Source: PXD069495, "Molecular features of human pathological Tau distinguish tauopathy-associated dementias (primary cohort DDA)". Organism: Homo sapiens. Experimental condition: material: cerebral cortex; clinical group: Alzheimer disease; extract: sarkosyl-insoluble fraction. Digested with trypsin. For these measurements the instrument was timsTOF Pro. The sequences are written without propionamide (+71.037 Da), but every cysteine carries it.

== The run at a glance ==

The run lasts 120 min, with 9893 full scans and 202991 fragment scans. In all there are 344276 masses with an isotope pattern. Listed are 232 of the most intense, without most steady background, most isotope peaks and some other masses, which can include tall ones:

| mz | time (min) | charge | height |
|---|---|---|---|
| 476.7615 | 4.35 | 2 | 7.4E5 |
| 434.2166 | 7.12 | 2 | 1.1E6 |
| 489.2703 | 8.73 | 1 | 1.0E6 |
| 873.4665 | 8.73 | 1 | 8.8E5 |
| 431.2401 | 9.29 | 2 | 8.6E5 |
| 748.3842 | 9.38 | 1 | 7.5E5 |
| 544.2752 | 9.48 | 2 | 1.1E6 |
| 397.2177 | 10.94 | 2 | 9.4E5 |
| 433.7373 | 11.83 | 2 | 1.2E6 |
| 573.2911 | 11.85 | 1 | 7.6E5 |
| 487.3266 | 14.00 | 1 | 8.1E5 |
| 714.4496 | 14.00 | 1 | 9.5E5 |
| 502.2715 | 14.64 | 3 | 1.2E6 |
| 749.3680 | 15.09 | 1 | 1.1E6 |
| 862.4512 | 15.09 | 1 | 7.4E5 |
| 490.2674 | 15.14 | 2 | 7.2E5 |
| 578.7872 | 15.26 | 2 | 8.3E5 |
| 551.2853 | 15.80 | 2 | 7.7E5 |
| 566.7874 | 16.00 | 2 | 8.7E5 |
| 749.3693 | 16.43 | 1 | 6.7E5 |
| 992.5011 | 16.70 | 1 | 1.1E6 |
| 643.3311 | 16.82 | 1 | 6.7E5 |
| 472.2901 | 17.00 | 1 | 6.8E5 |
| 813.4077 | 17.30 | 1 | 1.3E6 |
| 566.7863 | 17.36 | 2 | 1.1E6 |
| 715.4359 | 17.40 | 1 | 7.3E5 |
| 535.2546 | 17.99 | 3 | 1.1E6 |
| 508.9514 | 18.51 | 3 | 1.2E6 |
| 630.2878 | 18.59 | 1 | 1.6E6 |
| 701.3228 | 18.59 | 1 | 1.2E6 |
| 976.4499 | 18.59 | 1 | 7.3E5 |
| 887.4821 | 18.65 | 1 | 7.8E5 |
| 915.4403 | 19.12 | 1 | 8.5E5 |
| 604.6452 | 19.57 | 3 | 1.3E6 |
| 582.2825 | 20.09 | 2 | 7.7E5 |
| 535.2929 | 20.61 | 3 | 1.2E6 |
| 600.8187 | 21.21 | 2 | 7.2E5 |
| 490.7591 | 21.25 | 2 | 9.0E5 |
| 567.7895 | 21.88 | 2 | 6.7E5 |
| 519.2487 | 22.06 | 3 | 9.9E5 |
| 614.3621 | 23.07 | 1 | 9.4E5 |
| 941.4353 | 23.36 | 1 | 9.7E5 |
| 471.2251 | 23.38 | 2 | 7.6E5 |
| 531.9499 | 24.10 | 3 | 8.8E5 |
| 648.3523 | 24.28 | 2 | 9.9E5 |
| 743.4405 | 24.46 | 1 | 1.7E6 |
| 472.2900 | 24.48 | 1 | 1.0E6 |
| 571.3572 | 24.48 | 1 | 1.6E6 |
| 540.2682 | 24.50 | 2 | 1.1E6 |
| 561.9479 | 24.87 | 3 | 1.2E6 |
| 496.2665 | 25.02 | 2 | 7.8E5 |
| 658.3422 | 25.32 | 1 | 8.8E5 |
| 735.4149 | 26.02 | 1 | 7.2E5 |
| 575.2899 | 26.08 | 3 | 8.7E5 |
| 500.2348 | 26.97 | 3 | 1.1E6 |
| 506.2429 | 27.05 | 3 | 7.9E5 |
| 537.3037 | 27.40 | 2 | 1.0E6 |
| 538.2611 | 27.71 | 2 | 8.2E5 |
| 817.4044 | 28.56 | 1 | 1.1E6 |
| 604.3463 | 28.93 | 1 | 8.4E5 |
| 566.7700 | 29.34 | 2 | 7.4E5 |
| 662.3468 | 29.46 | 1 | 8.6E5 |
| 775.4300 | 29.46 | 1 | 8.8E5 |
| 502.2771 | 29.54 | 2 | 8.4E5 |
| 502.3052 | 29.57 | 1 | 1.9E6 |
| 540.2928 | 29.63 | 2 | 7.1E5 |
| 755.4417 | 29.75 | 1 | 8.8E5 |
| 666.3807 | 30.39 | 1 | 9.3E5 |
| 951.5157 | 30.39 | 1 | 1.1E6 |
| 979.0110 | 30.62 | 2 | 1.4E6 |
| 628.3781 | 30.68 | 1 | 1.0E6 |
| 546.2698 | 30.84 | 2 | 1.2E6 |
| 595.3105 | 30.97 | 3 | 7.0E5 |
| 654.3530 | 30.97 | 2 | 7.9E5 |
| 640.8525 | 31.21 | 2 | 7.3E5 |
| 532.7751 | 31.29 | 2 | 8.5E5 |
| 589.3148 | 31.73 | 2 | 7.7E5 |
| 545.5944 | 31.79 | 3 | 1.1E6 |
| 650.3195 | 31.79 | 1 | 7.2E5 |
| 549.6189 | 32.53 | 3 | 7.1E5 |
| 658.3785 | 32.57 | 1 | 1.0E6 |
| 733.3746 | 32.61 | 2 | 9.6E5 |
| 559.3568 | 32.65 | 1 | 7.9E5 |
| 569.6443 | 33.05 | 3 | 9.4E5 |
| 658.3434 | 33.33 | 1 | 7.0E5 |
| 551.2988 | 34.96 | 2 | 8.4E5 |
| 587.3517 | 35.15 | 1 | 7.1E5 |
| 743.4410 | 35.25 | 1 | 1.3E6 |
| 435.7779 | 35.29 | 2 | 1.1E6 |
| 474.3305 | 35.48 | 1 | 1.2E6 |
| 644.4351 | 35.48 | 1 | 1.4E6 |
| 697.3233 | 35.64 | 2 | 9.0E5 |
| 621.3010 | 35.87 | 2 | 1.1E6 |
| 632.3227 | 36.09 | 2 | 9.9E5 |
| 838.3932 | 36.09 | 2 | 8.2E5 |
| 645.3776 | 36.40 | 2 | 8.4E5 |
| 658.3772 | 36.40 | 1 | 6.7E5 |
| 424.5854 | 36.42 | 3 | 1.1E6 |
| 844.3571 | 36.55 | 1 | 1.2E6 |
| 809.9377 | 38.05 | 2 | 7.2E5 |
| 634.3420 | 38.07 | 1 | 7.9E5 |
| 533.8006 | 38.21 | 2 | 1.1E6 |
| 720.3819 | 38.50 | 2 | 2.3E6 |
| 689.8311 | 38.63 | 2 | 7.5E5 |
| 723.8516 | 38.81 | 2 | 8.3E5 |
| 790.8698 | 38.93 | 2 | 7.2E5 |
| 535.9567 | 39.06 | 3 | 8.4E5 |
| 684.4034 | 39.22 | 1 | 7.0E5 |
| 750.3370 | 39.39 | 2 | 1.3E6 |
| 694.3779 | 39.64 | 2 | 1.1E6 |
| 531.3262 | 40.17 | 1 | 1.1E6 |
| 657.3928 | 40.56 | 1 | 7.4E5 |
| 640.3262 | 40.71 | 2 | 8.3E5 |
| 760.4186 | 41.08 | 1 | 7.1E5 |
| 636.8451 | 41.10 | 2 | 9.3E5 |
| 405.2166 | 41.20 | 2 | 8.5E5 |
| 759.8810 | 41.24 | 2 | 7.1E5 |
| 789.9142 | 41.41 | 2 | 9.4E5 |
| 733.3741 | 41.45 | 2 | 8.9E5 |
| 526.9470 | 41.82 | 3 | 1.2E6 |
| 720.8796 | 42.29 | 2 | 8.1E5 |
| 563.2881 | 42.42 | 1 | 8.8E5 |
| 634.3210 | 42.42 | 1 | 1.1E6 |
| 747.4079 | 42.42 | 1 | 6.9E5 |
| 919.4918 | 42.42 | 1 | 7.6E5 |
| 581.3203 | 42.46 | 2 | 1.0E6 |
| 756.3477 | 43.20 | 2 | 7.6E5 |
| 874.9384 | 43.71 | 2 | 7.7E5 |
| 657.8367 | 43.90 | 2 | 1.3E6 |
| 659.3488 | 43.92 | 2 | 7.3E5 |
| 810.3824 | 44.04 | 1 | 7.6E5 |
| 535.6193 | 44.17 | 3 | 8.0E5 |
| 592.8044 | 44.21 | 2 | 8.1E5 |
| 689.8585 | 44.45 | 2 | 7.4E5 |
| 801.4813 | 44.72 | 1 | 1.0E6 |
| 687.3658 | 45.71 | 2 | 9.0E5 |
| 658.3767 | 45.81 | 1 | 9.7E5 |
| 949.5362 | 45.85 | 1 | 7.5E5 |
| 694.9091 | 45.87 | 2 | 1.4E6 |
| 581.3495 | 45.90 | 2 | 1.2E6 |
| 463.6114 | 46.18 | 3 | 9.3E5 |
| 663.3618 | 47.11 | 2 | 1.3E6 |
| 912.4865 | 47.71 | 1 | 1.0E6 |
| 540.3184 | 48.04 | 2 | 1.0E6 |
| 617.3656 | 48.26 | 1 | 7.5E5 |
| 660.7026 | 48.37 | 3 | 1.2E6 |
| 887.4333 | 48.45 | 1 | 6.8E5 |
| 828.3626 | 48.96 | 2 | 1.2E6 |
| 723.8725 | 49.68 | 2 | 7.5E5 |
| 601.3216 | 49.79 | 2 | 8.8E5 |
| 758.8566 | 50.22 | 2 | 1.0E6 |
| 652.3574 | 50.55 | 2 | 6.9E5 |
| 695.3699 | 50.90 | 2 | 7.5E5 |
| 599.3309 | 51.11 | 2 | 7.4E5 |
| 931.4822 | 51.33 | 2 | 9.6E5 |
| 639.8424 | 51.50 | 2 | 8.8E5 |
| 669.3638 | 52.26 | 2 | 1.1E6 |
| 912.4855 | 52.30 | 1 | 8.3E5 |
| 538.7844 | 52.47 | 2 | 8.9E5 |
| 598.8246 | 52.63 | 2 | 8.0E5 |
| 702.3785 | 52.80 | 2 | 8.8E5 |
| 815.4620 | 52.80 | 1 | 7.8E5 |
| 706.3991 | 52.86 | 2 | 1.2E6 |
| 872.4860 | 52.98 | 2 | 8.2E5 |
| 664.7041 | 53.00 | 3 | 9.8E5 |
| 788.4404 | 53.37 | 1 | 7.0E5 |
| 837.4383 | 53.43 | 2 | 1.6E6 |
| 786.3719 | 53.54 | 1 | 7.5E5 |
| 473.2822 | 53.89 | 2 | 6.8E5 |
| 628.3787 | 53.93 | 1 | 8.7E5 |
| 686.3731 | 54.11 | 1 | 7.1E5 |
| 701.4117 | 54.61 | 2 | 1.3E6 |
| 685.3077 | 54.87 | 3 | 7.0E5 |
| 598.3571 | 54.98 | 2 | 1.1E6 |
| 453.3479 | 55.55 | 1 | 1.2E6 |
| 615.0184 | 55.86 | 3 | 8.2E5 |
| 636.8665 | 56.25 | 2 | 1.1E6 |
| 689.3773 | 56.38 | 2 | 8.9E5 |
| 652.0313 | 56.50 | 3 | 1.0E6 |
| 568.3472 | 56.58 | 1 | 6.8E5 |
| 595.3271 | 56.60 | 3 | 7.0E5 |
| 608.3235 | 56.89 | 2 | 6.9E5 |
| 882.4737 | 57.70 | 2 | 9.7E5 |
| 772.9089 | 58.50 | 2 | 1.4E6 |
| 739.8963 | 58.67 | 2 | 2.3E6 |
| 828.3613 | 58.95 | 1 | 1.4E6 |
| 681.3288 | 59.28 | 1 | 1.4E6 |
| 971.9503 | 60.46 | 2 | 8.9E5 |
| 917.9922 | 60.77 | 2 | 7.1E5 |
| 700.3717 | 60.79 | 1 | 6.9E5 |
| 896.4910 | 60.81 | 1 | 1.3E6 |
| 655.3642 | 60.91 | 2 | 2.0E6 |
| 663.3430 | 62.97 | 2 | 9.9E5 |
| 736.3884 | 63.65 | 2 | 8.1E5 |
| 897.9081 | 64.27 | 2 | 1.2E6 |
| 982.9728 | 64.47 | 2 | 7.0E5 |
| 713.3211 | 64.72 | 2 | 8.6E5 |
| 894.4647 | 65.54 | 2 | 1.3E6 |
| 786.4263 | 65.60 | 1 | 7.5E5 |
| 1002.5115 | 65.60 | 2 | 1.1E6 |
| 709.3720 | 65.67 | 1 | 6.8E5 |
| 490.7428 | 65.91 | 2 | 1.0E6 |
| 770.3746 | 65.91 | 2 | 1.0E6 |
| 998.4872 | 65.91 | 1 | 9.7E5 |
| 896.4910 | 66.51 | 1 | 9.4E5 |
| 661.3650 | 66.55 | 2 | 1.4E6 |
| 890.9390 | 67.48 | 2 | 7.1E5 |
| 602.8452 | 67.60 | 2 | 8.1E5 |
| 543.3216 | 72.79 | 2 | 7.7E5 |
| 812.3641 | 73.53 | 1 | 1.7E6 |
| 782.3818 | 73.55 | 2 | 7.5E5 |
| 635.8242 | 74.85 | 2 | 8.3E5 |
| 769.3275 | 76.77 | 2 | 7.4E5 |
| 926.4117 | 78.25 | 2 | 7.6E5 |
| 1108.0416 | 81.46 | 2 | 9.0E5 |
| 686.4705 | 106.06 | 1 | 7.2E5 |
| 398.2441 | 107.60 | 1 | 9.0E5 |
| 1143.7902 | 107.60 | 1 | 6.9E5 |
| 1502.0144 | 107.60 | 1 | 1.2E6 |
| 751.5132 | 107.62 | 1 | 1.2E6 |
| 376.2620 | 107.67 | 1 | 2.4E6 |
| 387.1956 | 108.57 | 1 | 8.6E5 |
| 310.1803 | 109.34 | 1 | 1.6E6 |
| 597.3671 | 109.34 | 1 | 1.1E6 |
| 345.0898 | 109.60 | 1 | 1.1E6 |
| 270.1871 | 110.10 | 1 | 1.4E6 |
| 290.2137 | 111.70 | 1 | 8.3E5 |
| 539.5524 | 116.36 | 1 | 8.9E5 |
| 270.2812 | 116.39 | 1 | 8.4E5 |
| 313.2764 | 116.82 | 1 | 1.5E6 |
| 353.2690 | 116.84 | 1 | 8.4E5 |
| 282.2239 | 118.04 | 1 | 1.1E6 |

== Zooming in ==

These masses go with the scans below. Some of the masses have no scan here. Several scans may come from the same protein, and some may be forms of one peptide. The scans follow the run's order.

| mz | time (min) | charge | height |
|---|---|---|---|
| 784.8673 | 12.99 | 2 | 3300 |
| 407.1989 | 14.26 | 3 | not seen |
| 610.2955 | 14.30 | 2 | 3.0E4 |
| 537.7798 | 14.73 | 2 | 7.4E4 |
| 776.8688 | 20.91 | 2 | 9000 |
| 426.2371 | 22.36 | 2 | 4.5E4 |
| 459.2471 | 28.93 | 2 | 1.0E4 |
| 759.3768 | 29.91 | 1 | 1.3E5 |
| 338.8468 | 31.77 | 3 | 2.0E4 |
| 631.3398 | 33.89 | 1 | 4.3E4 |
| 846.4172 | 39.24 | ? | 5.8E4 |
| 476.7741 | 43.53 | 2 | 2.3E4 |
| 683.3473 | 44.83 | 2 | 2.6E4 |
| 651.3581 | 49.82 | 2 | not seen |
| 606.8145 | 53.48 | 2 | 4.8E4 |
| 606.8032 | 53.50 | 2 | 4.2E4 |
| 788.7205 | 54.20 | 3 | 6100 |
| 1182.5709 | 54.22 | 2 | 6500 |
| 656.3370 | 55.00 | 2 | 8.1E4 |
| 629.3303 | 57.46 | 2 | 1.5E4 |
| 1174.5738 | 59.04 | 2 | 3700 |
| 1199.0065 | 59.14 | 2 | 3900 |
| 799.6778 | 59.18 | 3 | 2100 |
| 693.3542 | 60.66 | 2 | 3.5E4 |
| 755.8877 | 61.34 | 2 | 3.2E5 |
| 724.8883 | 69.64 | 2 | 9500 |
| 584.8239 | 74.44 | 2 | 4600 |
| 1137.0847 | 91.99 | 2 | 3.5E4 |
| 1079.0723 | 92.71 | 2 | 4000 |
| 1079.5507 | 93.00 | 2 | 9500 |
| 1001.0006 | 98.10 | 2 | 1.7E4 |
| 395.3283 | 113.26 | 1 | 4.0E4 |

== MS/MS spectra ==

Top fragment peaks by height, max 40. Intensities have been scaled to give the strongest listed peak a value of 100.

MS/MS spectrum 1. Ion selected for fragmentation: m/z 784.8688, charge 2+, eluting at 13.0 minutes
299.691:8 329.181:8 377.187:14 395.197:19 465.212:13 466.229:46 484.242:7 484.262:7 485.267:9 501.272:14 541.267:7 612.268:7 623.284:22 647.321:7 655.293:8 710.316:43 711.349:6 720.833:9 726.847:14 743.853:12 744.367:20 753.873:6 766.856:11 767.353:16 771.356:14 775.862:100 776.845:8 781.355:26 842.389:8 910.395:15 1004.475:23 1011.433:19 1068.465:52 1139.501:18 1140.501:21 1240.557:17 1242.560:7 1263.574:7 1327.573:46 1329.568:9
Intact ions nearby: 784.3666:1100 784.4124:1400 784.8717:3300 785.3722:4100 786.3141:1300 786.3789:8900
Call: QISTAGTEASGTGNM[Oxidation]K
Estimated confidence: high
From: Glycogen phosphorylase, brain form (PYGB, P11216) (or a close relative)
Ion assignments: 329.181 = b3, 465.212 = y4, 484.242 = b5-17, 501.272 = b5, 541.267 = b6-17, 612.268 = y13-17^2, 623.284 = y6, 655.293 = y14-18^2, 710.316 = y7, 720.833 = y15^2, 771.356 = b8-17, 775.862 = precursor-18^2, 781.355 = y8, 842.389 = b9-17, 910.395 = y9, 1011.433 = y10, 1068.465 = y11, 1139.501 = y12, 1140.501 = y12 M+1, 1240.557 = y13, 1327.573 = y14

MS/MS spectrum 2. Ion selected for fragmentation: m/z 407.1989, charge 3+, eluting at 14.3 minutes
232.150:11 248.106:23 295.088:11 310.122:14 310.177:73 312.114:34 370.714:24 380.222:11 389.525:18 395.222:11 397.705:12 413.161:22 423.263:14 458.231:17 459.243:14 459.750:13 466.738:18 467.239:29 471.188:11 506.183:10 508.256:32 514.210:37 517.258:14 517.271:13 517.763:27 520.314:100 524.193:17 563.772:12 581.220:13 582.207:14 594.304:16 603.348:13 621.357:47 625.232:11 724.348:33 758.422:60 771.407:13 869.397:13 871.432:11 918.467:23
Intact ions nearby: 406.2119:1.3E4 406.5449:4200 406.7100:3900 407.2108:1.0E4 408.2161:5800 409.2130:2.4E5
Call: GETCHTPLYK
Estimated confidence: high
From: Contactin-associated protein 1 (CNTNAP1, P78357)
Ion assignments: 310.177 = y2, 312.114 = internal CH, 370.714 = y6-18^2, 413.161 = internal TCH, 423.263 = y3, 458.231 = y7-17^2, 466.738 = y7^2, 508.256 = y8-18^2, 514.210 = internal TCHT, 517.258 = y8^2, 520.314 = y4, 581.220 = b5-18, 603.348 = y5-18, 621.357 = y5, 758.422 = y6

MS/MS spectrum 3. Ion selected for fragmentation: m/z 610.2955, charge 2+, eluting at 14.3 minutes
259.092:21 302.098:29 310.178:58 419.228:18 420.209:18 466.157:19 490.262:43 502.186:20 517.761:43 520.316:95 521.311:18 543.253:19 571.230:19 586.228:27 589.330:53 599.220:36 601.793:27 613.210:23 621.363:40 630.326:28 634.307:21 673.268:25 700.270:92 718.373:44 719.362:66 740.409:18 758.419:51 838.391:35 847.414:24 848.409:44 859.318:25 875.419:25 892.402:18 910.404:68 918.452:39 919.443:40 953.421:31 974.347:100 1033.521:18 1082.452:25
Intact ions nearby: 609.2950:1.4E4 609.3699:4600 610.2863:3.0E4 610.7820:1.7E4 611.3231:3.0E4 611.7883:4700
The same neutral mass as scan 2, at another charge and at about the same time. The peaks in common include scan 2's y2, y4, y5 and y6.
Call: GETCHTPLYK
Estimated confidence: high
From: Contactin-associated protein 1 (CNTNAP1, P78357)
Ion assignments: 310.178 = y2, 520.316 = y4, 571.230 = a5, 599.220 = b5, 621.363 = y5, 700.270 = b6, 740.409 = y6-18, 758.419 = y6, 892.402 = b8-18, 910.404 = b8, 1033.521 = y8
Likely co-fragmented peptide: DGEAEEVATNGK (2+), giving 302.098 = b3, 419.228 = y4, 490.262 = y5, 589.330 = y6, 718.373 = y7, 847.414 = y8, 918.452 = y9

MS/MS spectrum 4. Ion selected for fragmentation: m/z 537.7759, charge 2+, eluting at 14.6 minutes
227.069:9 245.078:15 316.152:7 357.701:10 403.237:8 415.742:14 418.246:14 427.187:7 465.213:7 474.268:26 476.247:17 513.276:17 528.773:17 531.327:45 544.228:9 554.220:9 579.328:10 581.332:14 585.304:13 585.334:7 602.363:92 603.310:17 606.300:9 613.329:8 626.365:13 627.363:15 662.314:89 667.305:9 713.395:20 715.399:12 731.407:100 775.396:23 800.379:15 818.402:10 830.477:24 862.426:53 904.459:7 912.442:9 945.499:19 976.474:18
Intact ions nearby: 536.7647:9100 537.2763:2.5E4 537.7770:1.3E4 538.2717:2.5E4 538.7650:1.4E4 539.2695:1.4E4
Call: EDVEALDRK
Estimated confidence: high
From: Glycogen phosphorylase, brain form (PYGB, P11216)
Ion assignments: 227.069 = b2-18, 245.078 = b2, 316.152 = a3, 415.742 = y7^2, 418.246 = y3, 528.773 = precursor-18^2, 531.327 = y4, 544.228 = b5, 585.334 = y5-17, 602.363 = y5, 713.395 = y6-18, 731.407 = y6, 830.477 = y7, 945.499 = y8

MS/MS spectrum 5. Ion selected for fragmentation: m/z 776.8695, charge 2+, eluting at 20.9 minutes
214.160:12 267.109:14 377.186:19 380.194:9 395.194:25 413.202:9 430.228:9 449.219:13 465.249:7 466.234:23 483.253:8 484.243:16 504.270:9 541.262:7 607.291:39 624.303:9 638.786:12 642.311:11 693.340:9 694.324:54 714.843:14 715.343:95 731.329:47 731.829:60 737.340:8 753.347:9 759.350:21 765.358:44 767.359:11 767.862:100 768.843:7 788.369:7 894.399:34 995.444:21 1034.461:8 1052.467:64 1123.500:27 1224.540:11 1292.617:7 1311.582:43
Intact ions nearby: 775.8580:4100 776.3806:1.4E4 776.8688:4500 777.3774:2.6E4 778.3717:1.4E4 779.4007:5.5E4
Relative to scan 1, the neutral mass is about 16.00 Da lighter. Moved by the same mass: scan 1's y4 to 449.219, y6 to 607.291, y7 to 694.324, y8 to 765.358, y9 to 894.399.
Call: QISTAGTEASGTGNMK
Estimated confidence: high
From: Glycogen phosphorylase, brain form (PYGB, P11216) (or a close relative)
Ion assignments: 413.202 = b4-17, 430.228 = b4, 449.219 = y4, 483.253 = b5-18, 484.243 = b5-17, 541.262 = b6-17, 607.291 = y6, 642.311 = b7-17, 694.324 = y7, 765.358 = y8, 767.862 = precursor-18^2, 788.369 = b8, 894.399 = y9, 995.444 = y10, 1034.461 = y11-18, 1052.467 = y11, 1123.500 = y12, 1224.540 = y13, 1311.582 = y14

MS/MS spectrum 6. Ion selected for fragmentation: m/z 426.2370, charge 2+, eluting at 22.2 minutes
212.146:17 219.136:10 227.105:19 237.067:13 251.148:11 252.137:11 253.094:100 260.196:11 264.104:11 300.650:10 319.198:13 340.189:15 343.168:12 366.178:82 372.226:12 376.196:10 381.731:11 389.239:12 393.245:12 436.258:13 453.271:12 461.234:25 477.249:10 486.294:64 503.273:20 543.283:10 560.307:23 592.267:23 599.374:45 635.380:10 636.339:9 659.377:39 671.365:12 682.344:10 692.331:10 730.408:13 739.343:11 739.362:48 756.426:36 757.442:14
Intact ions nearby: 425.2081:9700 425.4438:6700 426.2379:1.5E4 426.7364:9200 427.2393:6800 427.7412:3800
Call: DHLPELK
Estimated confidence: fairly high
From: Glycogen phosphorylase, brain form (PYGB, P11216)
Ion assignments: 253.094 = b2, 260.196 = y2, 340.189 = internal LPE, 366.178 = b3, 389.239 = y3, 453.271 = internal LPEL, 477.249 = internal HLPE, 486.294 = y4, 592.267 = b5, 599.374 = y5

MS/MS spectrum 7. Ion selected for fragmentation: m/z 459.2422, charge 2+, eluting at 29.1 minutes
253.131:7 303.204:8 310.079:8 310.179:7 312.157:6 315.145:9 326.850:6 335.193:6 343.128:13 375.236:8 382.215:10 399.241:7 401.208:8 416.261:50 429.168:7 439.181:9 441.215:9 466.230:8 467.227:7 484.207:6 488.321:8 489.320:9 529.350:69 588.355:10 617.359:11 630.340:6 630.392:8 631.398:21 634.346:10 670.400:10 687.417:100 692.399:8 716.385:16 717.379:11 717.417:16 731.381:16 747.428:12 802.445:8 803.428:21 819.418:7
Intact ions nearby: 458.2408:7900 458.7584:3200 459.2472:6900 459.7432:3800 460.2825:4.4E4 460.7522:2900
Call: DDGTLQLR
Estimated confidence: fairly high
From: Contactin-associated protein 1 (CNTNAP1, P78357)
Ion assignments: 399.241 = y3-17, 416.261 = y3, 484.207 = b5-18, 529.350 = y4, 630.392 = y5, 670.400 = y6-17, 687.417 = y6, 802.445 = y7

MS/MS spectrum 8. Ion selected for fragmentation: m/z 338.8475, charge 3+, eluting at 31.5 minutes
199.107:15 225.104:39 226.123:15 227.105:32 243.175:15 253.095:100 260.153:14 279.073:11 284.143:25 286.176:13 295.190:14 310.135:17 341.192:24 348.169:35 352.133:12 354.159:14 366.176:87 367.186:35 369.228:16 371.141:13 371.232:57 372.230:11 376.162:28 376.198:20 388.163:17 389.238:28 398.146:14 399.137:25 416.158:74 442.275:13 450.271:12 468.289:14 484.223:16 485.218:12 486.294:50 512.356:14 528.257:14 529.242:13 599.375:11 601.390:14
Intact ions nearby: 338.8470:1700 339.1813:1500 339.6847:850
Compared with scan 6, the neutral mass is about 163.06 Da heavier. Shared peaks include scan 6's y3, y4 and y5. Moved by the same mass: that scan's b2 to 416.158 (b3 here), b3 to 529.242 (b4 here).
Call: YDHLPELK
Estimated confidence: low
From: Glycogen phosphorylase, brain form (PYGB, P11216), if the peptide is right
Ion assignments: 366.176 = internal DHL, 371.232 = y3-18, 388.163 = a3, 389.238 = y3, 398.146 = b3-18, 416.158 = b3, 486.294 = y4, 529.242 = b4, 599.375 = y5

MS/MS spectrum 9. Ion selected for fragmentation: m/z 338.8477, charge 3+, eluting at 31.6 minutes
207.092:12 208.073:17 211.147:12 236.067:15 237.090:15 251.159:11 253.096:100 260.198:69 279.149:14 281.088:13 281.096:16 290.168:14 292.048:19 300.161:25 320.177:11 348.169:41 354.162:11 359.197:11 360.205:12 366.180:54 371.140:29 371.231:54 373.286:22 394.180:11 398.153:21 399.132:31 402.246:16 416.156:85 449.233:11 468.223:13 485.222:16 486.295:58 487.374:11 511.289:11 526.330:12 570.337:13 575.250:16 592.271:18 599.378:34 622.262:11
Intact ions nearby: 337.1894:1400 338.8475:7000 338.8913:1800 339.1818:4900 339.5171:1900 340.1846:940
Call: YDHLPELK
Estimated confidence: low
From: Glycogen phosphorylase, brain form (PYGB, P11216), if the peptide is right
Ion assignments: 260.198 = y2, 360.205 = y6-17^2, 366.180 = internal DHL, 371.231 = y3-18, 398.153 = b3-18, 416.156 = b3, 486.295 = y4, 599.378 = y5

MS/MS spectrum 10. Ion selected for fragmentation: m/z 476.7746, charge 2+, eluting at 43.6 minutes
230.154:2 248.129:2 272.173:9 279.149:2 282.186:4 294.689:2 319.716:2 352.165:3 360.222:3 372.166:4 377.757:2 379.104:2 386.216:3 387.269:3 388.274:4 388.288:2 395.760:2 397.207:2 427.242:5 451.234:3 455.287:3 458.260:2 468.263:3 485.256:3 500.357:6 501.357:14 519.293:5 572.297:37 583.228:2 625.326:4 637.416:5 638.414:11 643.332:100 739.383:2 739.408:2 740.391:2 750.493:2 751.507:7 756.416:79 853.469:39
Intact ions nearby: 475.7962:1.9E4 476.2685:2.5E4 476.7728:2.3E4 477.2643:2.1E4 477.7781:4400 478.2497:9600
Call: VPLAWNPR
Estimated confidence: high
From: Contactin-associated protein 1 (CNTNAP1, P78357)
Ion assignments: 272.173 = y2, 372.166 = internal AWN, 386.216 = y3, 427.242 = y7^2, 468.263 = precursor-17^2, 485.256 = internal LAWN, 572.297 = y4, 643.332 = y5, 739.383 = y6-17, 756.416 = y6, 853.469 = y7

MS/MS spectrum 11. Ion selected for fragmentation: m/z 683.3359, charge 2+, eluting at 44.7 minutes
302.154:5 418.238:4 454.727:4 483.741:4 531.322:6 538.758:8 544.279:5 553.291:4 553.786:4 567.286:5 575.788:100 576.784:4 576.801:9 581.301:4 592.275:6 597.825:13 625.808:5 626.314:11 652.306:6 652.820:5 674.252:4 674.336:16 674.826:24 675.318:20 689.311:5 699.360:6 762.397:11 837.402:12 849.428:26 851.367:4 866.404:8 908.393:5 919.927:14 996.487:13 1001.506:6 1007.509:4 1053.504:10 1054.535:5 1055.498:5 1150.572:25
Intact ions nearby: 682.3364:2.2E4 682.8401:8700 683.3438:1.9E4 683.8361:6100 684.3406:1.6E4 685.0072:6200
Call: NTPGFSGCLSGVR
Estimated confidence: high
From: Contactin-associated protein 1 (CNTNAP1, P78357)
Ion assignments: 418.238 = y4, 531.322 = y5, 575.788 = y11^2, 626.314 = y12^2, 674.336 = precursor-18^2, 674.826 = precursor-17^2, 762.397 = y7, 849.428 = y8, 996.487 = y9, 1053.504 = y10, 1150.572 = y11

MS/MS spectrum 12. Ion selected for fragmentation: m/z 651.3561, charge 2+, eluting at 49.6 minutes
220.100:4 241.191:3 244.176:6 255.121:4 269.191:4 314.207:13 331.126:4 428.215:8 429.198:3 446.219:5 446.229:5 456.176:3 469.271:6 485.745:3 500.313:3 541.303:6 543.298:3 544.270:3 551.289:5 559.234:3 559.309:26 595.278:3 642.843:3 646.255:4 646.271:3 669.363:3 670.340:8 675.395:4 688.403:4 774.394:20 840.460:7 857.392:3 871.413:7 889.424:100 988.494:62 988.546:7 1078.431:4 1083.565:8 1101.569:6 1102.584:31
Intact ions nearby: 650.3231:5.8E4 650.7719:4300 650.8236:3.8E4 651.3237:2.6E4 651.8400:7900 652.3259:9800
Call: SLLVDSQLDSPK
Estimated confidence: high
From: Contactin-associated protein 1 (CNTNAP1, P78357)
Ion assignments: 314.207 = b3, 331.126 = internal DSQ, 428.215 = y4-18, 429.198 = y4-17, 446.229 = y4, 485.745 = y9-18^2, 541.303 = y5-18, 551.289 = y10^2, 559.309 = y5, 642.843 = precursor-17^2, 669.363 = y6-18, 670.340 = y6-17, 774.394 = y7, 871.413 = y8-18, 889.424 = y8, 988.494 = y9, 1083.565 = y10-18, 1101.569 = y10

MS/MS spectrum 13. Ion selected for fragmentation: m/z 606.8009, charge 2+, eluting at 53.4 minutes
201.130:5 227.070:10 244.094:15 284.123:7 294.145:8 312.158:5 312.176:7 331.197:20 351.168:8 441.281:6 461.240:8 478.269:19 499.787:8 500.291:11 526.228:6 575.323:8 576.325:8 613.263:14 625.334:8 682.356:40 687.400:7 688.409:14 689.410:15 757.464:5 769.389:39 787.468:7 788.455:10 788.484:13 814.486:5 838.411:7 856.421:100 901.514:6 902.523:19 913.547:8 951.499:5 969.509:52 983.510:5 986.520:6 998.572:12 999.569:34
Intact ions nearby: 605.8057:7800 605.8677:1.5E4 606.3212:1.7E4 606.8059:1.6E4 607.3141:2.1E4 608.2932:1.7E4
Call: DQISSGFFSPK
Estimated confidence: high
From: Glycogen phosphorylase, brain form (PYGB, P11216)
Ion assignments: 227.070 = b2-17, 244.094 = b2, 331.197 = y3, 461.240 = y4-17, 478.269 = y4, 625.334 = y5, 682.356 = y6, 769.389 = y7, 838.411 = y8-18, 856.421 = y8, 951.499 = y9-18, 969.509 = y9

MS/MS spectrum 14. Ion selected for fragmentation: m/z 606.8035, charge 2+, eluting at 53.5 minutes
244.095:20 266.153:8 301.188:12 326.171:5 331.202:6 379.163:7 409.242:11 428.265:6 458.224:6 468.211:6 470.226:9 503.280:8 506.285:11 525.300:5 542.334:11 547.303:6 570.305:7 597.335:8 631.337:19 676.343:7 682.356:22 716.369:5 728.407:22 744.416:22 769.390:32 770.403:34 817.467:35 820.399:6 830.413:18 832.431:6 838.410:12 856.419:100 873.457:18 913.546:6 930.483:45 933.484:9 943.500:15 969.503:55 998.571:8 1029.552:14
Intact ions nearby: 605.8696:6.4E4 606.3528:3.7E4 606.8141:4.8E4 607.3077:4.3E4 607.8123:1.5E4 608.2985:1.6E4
The same precursor as scan 13 and at about the same time. Shared peaks include scan 13's b2, y3, y6, y7, y8 and y9.
Call: DQISSGFFSPK
Estimated confidence: high
From: Glycogen phosphorylase, brain form (PYGB, P11216)
Ion assignments: 244.095 = b2, 331.202 = y3, 379.163 = internal SSGF, 682.356 = y6, 769.390 = y7, 838.410 = y8-18, 856.419 = y8, 969.503 = y9

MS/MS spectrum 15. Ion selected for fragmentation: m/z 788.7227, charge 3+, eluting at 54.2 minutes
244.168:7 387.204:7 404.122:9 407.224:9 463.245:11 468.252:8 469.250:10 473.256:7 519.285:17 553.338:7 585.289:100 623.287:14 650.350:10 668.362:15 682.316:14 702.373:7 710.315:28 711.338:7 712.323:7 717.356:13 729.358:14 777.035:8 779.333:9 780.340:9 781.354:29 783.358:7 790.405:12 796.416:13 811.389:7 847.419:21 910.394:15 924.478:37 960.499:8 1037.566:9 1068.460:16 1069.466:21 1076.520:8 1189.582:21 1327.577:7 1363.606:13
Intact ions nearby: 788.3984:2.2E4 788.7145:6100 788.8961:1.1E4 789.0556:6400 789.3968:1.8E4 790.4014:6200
Against scan 1, the neutral mass is about 795.42 Da heavier. Recurring here: scan 1's y6, y7, y8, y9, y11 and y14.
Call: IPAADLSQQISTAGTEASGTGNM[Oxidation]K
Estimated confidence: fairly high
From: Glycogen phosphorylase, brain form (PYGB, P11216)
Ion assignments: 468.252 = b5, 623.287 = y6, 650.350 = b7-18, 668.362 = b7, 710.315 = y7, 712.323 = y15-17^2, 717.356 = y8-64, 781.354 = y8, 796.416 = b8, 910.394 = y9, 924.478 = b9, 1037.566 = b10, 1068.460 = y11, 1069.466 = y11 M+1, 1327.577 = y14

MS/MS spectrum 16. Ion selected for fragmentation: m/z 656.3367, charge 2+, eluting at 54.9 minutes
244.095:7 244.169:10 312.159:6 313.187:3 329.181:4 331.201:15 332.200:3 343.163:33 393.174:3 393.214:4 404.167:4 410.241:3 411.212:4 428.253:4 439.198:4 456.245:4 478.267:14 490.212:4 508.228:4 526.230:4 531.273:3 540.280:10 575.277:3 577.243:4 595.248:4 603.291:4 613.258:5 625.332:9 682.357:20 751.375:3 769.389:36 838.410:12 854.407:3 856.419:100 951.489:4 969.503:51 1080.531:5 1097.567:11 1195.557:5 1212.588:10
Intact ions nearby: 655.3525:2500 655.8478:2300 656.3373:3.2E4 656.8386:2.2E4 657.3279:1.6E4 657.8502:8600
Against scan 14, this peptide measures about 99.07 Da heavier. The peaks in common include that scan's y3, y6, y7, y8 and y9. Moved by the same mass: that scan's b2 to 343.163 (b3 here).
Call: VDQISSGFFSPK
Estimated confidence: high
From: Glycogen phosphorylase, brain form (PYGB, P11216)
Ion assignments: 244.095 = internal DQ, 244.169 = y2, 313.187 = y3-18, 329.181 = internal QIS, 331.201 = y3, 343.163 = b3, 428.253 = a4, 439.198 = internal SGFF, 456.245 = b4, 478.267 = y4, 540.280 = y10-18^2, 625.332 = y5, 682.357 = y6, 751.375 = y7-18, 769.389 = y7, 838.410 = y8-18, 856.419 = y8, 951.489 = y9-18, 969.503 = y9, 1080.531 = y10-17, 1097.567 = y10, 1195.557 = y11-17, 1212.588 = y11

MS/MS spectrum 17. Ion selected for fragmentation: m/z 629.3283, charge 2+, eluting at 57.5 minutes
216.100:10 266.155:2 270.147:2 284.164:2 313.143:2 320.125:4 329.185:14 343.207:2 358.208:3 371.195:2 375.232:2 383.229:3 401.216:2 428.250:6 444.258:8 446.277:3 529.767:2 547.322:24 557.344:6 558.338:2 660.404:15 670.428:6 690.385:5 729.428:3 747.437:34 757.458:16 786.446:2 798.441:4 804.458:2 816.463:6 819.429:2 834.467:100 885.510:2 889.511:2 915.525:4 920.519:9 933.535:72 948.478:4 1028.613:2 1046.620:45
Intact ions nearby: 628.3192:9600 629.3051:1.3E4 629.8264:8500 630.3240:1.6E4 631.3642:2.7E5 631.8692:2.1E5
Call: SSYYSLLTAPR
Estimated confidence: fairly high
From: Contactin-associated protein 1 (CNTNAP1, P78357)
Ion assignments: 320.125 = b3-18, 343.207 = y3, 444.258 = y4, 557.344 = y5, 670.428 = y6, 757.458 = y7, 920.519 = y8

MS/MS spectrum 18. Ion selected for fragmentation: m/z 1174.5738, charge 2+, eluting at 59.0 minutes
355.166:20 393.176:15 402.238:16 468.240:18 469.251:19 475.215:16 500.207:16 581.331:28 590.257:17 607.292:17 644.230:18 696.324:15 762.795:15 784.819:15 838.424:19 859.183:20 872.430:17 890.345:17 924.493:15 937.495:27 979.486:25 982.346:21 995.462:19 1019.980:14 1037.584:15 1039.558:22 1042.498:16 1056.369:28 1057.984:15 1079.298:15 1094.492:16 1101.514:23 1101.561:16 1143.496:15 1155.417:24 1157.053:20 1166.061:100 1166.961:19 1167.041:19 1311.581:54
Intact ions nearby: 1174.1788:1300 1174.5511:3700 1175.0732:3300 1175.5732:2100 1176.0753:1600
Relative to scan 15, this peptide measures about 16.01 Da lighter. The peaks in common include that scan's b5, b9 and b10. Moved by the same mass: scan 15's y14 to 1311.581.
Call: IPAADLSQQISTAGTEASGTGNMK
Estimated confidence: medium
From: Glycogen phosphorylase, brain form (PYGB, P11216), if the peptide is right
Ion assignments: 355.166 = internal PAAD, 468.240 = b5, 581.331 = b6, 590.257 = y6-17, 607.292 = y6, 924.493 = b9, 995.462 = y10, 1037.584 = b10, 1166.061 = precursor-17^2, 1311.581 = y14

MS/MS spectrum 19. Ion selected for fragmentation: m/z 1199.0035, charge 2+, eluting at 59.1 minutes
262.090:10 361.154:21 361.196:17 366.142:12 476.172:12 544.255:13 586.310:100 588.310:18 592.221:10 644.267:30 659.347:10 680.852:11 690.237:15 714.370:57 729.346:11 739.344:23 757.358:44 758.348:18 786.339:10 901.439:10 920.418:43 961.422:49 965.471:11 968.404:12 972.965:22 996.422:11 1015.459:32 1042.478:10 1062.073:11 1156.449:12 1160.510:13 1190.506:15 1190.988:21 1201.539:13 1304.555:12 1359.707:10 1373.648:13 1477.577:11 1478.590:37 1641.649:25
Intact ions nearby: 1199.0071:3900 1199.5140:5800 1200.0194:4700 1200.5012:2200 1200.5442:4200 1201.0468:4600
Call: SCVDPALYCNCDADQPQWR
Estimated confidence: high
From: Contactin-associated protein 1 (CNTNAP1, P78357)
Ion assignments: 262.090 = b2, 361.154 = b3, 361.196 = y2, 476.172 = b4, 586.310 = y4, 644.267 = b6, 714.370 = y5, 739.344 = b7-18, 757.358 = b7, 920.418 = b8, 961.422 = y15^2, 1015.459 = y8, 1190.506 = precursor-17^2, 1477.577 = y11

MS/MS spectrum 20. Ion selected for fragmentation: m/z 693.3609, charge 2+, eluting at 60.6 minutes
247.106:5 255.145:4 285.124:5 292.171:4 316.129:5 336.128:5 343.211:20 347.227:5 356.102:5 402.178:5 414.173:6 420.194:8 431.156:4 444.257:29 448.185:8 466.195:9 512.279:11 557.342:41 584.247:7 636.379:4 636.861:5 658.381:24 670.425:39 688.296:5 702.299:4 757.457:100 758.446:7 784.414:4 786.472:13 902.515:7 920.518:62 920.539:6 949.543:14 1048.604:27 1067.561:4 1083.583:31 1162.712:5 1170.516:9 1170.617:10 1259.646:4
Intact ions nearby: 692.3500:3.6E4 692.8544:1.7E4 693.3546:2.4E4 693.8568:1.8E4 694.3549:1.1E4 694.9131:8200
Relative to scan 17, the neutral mass is about 128.07 Da heavier. The peaks in common include scan 17's y3, y4, y5, y6, y7 and y8.
Call: GASSYYSLLTAPR
Estimated confidence: high
From: Contactin-associated protein 1 (CNTNAP1, P78357)
Ion assignments: 255.145 = y2-17, 343.211 = y3, 444.257 = y4, 448.185 = b5-18, 466.195 = b5, 557.342 = y5, 670.425 = y6, 757.457 = y7, 902.515 = y8-18, 920.518 = y8, 1083.583 = y9, 1170.617 = y10

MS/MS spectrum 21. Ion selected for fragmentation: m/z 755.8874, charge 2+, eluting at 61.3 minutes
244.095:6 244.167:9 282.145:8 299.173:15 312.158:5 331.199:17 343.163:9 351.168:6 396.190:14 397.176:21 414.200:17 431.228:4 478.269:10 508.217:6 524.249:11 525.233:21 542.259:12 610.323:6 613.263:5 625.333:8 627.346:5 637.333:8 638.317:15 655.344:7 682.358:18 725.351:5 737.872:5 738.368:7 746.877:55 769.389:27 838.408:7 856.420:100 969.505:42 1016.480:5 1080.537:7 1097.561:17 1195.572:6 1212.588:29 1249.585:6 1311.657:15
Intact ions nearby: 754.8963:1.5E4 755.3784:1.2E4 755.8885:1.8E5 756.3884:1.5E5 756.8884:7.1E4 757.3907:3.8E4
Relative to scan 16, this peptide measures about 199.10 Da heavier. Recurring here: that scan's y4, y5, y6, y7, y8, y9, y10 and y11. Shifted by that mass: scan 16's b3 to 542.259 (b5 here), b4 to 655.344 (b6 here).
Call: QAVDQISSGFFSPK
Estimated confidence: high
From: Glycogen phosphorylase, brain form (PYGB, P11216)
Ion assignments: 244.095 = internal DQ, 244.167 = y2, 282.145 = b3-17, 299.173 = b3, 331.199 = y3, 343.163 = internal VDQ, 396.190 = b4-18, 397.176 = b4-17, 414.200 = b4, 478.269 = y4, 524.249 = b5-18, 525.233 = b5-17, 542.259 = b5, 625.333 = y5, 627.346 = a6, 637.333 = b6-18, 638.317 = b6-17, 655.344 = b6, 682.358 = y6, 725.351 = b7-17, 746.877 = precursor-18^2, 769.389 = y7, 838.408 = y8-18, 856.420 = y8, 969.505 = y9, 1016.480 = b10-17, 1080.537 = y10-17, 1097.561 = y10, 1195.572 = y11-17, 1212.588 = y11, 1249.585 = b12-18, 1311.657 = y12

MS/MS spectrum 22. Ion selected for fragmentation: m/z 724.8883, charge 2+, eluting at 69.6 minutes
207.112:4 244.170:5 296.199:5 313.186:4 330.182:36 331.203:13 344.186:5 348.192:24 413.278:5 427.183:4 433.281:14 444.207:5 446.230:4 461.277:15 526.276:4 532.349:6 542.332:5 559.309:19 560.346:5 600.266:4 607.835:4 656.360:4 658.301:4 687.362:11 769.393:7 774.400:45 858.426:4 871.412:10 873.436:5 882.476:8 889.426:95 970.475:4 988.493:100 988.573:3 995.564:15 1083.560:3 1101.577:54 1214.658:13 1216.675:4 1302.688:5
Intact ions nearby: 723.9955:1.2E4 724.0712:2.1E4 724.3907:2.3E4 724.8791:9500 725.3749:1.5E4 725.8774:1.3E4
Against scan 12, this peptide measures about 147.06 Da heavier. Recurring here: scan 12's y4, y5, y7, y8, y9 and y10. Shifted by that mass: scan 12's b3 to 461.277 (b4 here).
Call: FSLLVDSQLDSPK
Estimated confidence: high
From: Contactin-associated protein 1 (CNTNAP1, P78357)
Ion assignments: 207.112 = a2, 313.186 = y3-18, 330.182 = b3-18, 331.203 = y3, 344.186 = y6^2, 348.192 = b3, 413.278 = internal SLLV, 433.281 = a4, 444.207 = internal DSQL, 446.230 = y4, 461.277 = b4, 532.349 = a5, 542.332 = b5-18, 559.309 = y5, 560.346 = b5, 607.835 = y11^2, 687.362 = y6, 774.400 = y7, 871.412 = y8-18, 873.436 = b8-17, 889.426 = y8, 970.475 = y9-18, 988.493 = y9, 1083.560 = y10-18, 1101.577 = y10, 1214.658 = y11

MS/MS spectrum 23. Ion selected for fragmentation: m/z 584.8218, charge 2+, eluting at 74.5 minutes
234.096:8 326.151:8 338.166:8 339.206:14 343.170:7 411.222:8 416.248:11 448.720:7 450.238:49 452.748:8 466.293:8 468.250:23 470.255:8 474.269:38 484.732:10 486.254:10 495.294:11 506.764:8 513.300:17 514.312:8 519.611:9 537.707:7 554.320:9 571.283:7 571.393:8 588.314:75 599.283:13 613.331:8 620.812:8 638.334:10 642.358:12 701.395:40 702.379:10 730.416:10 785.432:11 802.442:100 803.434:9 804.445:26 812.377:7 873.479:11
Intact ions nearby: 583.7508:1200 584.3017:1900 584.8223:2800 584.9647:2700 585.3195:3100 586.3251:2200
Call: LN[Ammonia-loss]GVTLNLEGR
Estimated confidence: very low
From: Contactin-associated protein 1 (CNTNAP1, P78357), if the peptide is right
Ion assignments: 343.170 = y3-18, 450.238 = b5-18, 468.250 = b5, 474.269 = y4, 571.283 = y5-17, 588.314 = y5, 701.395 = y6, 802.442 = y7

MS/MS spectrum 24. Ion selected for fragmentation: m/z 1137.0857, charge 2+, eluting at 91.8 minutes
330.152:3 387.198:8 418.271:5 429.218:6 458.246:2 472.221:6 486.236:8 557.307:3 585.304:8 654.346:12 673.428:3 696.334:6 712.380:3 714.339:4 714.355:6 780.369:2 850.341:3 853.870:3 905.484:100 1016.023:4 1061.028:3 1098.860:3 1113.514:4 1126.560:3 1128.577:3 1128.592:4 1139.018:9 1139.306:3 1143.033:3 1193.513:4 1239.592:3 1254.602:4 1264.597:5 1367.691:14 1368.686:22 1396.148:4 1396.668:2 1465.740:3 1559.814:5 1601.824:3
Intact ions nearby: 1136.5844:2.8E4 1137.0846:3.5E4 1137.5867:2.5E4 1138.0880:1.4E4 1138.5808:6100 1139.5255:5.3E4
Call: EIWGVEPSDLQ[Deamidated]IPPPNIPRD
Estimated confidence: very low
Close rivals: EIWGVEPSDLQIPPPNIPRD selected as M+1 (very low)
The extra dalton could be deamidation or an isotope peak.
From: Glycogen phosphorylase, brain form (PYGB, P11216), if the peptide is right
Ion assignments (best match): 387.198 = y3, 429.218 = b3, 472.221 = internal WGVE, 486.236 = b4, 585.304 = b5, 696.334 = b6-18, 714.339 = b6, 905.484 = y8, 1016.023 = y18^2, 1126.560 = b10, 1128.577 = precursor-17^2, 1368.686 = b12, 1465.740 = b13, 1559.814 = y14

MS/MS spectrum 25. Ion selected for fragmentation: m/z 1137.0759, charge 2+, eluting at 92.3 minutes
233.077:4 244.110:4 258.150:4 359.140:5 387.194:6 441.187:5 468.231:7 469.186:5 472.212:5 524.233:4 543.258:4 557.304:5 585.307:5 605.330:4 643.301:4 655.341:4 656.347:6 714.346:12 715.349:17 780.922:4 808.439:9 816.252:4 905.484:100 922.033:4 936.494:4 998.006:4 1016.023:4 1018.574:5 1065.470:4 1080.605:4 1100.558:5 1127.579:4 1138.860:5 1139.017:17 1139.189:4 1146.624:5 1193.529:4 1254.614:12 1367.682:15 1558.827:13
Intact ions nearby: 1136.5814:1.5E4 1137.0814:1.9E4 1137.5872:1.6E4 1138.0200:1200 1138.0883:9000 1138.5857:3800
Call: EIWGVEPSDLQIPPPNIPRD selected as M+1
Estimated confidence: fairly high
From: Glycogen phosphorylase, brain form (PYGB, P11216)
Ion assignments: 244.110 = internal WG, 387.194 = y3, 468.231 = b4-18, 585.307 = b5, 714.346 = b6, 715.349 = b6 M+1, 808.439 = y7, 905.484 = y8, 1018.574 = y9, 1127.579 = precursor-18^2, 1146.624 = y10, 1254.614 = b11, 1367.682 = b12, 1558.827 = y14

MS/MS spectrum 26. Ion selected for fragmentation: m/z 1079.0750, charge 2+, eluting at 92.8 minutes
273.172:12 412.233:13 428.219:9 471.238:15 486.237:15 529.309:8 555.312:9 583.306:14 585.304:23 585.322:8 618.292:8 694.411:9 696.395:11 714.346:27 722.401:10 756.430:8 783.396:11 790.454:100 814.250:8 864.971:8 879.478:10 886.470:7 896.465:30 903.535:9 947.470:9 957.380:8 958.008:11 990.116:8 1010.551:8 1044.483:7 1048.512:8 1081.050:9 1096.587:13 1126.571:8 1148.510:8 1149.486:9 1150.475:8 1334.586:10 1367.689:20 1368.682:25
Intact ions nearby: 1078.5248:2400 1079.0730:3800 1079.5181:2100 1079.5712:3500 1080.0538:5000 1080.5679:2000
Call: EIWGVEPSDLQIPPPNIPR
Estimated confidence: fairly high
From: Glycogen phosphorylase, brain form (PYGB, P11216)
Ion assignments: 486.237 = b4, 585.304 = b5, 714.346 = b6, 722.401 = y13^2, 790.454 = y7, 864.971 = y16^2, 903.535 = y8, 958.008 = y17^2, 1367.689 = b12, 1368.682 = b12 M+1

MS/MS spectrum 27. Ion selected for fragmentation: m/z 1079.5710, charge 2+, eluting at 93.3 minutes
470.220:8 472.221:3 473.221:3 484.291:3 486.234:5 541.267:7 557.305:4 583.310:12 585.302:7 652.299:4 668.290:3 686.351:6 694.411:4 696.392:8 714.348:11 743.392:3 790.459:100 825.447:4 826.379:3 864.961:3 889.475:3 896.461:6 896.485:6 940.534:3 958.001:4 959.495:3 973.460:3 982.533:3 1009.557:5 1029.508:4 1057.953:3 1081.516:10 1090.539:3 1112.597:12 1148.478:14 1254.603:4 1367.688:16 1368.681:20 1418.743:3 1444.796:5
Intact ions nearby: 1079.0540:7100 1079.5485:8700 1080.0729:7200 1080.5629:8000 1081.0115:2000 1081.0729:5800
Call: none found

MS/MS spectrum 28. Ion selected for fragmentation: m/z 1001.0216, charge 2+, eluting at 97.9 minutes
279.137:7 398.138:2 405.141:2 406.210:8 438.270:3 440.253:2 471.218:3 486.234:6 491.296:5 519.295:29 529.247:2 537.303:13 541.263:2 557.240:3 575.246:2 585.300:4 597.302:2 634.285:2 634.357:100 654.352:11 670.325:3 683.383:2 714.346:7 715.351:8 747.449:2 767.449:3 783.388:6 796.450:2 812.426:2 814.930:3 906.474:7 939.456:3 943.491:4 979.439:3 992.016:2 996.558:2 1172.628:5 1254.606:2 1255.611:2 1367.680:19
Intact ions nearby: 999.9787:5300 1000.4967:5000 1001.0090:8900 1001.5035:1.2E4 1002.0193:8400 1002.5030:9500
Relative to scan 26, the neutral mass is about 156.11 Da lighter. The peaks in common include scan 26's b4, b5, b6 and b12. Shifted by that mass: that scan's y7 to 634.357 (y6 here).
Call: EIWGVEPSDLQIPPPNIP
Estimated confidence: fairly high
From: Glycogen phosphorylase, brain form (PYGB, P11216)
Ion assignments: 406.210 = internal PPPN, 440.253 = y4, 486.234 = b4, 519.295 = internal PPPNI, 537.303 = y5, 541.263 = internal PSDLQ, 585.300 = b5, 634.357 = y6, 714.346 = b6, 747.449 = y7, 992.016 = precursor-18^2, 1172.628 = y11-18, 1254.606 = b11, 1255.611 = b11 M+1, 1367.680 = b12

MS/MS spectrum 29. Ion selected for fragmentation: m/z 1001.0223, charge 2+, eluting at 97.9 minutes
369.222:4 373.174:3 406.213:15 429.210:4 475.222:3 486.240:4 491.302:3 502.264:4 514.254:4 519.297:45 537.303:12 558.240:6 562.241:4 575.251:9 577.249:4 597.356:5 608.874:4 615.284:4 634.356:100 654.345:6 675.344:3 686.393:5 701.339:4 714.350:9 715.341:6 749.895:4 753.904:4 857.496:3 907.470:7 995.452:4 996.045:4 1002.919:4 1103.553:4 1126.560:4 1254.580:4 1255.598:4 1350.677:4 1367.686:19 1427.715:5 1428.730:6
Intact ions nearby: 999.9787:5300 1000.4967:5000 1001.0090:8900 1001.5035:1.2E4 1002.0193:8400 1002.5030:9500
Same precursor as scan 28 and at about the same time. The peaks in common include scan 28's b4, b6, b11, b12, y5 and y6.
Call: EIWGVEPSDLQIPPPNIP
Estimated confidence: fairly high
From: Glycogen phosphorylase, brain form (PYGB, P11216)
Ion assignments: 429.210 = b3, 486.240 = b4, 519.297 = internal PPPNI, 537.303 = y5, 634.356 = y6, 654.345 = internal PSDLQI, 714.350 = b6, 995.452 = b9-18, 1126.560 = b10, 1254.580 = b11, 1350.677 = b12-17, 1367.686 = b12

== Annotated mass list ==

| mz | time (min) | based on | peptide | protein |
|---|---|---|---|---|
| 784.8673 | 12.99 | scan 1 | QISTAGTEASGTGNM[Oxidation]K | PYGB (or a close relative) |
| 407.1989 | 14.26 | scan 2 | GETCHTPLYK | CNTNAP1 |
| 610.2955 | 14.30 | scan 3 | GETCHTPLYK | CNTNAP1 |
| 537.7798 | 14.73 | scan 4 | EDVEALDRK | PYGB |
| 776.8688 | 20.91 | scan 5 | QISTAGTEASGTGNMK | PYGB (or a close relative) |
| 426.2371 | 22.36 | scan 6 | DHLPELK | PYGB |
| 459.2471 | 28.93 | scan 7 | DDGTLQLR | CNTNAP1 |
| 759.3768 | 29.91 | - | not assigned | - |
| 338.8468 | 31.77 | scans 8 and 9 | YDHLPELK (uncertain) | PYGB, if the peptide is right |
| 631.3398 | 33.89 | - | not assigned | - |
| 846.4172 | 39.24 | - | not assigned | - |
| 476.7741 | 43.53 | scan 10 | VPLAWNPR | CNTNAP1 |
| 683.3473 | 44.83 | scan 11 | NTPGFSGCLSGVR | CNTNAP1 |
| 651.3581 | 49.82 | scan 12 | SLLVDSQLDSPK | CNTNAP1 |
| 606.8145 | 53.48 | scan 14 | DQISSGFFSPK | PYGB |
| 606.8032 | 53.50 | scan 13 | DQISSGFFSPK | PYGB |
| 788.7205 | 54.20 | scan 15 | IPAADLSQQISTAGTEASGTGNM[Oxidation]K | PYGB |
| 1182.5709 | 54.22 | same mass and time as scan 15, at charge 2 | IPAADLSQQISTAGTEASGTGNM[Oxidation]K | PYGB |
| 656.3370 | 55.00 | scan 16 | VDQISSGFFSPK | PYGB |
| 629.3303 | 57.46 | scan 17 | SSYYSLLTAPR | CNTNAP1 |
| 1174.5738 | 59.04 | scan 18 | IPAADLSQQISTAGTEASGTGNMK (uncertain) | PYGB, if the peptide is right |
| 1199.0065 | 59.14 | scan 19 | SCVDPALYCNCDADQPQWR | CNTNAP1 |
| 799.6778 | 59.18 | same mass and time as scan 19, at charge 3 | SCVDPALYCNCDADQPQWR | CNTNAP1 |
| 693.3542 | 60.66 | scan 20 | GASSYYSLLTAPR | CNTNAP1 |
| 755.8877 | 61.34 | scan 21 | QAVDQISSGFFSPK | PYGB |
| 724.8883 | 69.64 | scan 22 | FSLLVDSQLDSPK | CNTNAP1 |
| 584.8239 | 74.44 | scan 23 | LN[Ammonia-loss]GVTLNLEGR (only a guess) | CNTNAP1, if the peptide is right |
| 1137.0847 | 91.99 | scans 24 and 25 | EIWGVEPSDLQIPPPNIPRD selected as M+1 | PYGB |
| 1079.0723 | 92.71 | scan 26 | EIWGVEPSDLQIPPPNIPR | PYGB |
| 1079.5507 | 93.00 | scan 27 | not assigned | - |
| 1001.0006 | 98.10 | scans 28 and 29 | EIWGVEPSDLQIPPPNIP | PYGB |
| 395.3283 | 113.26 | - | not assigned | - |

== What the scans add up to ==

- Scans 1, 4, 5, 6, 13, 14, 15, 16, 21, 25, 26, 28 and 29: 10 peptides of Glycogen phosphorylase, brain form (PYGB, P11216). These scans cover residues 658-681, 717-725, 734-754 and 824-843 of its 843 residues. 1 of the peptides could also come from a close relative. Scans 8, 9, 18 and 24 may belong here too.
- Scans 2, 3, 7, 10, 11, 12, 17, 19, 20 and 22: 9 peptides of Contactin-associated protein 1 (CNTNAP1, P78357). These scans cover residues 39-51, 149-156, 573-582, 722-740, 1114-1121, 1169-1181 and 1202-1214 of its 1384 residues. Scan 23 may belong here too.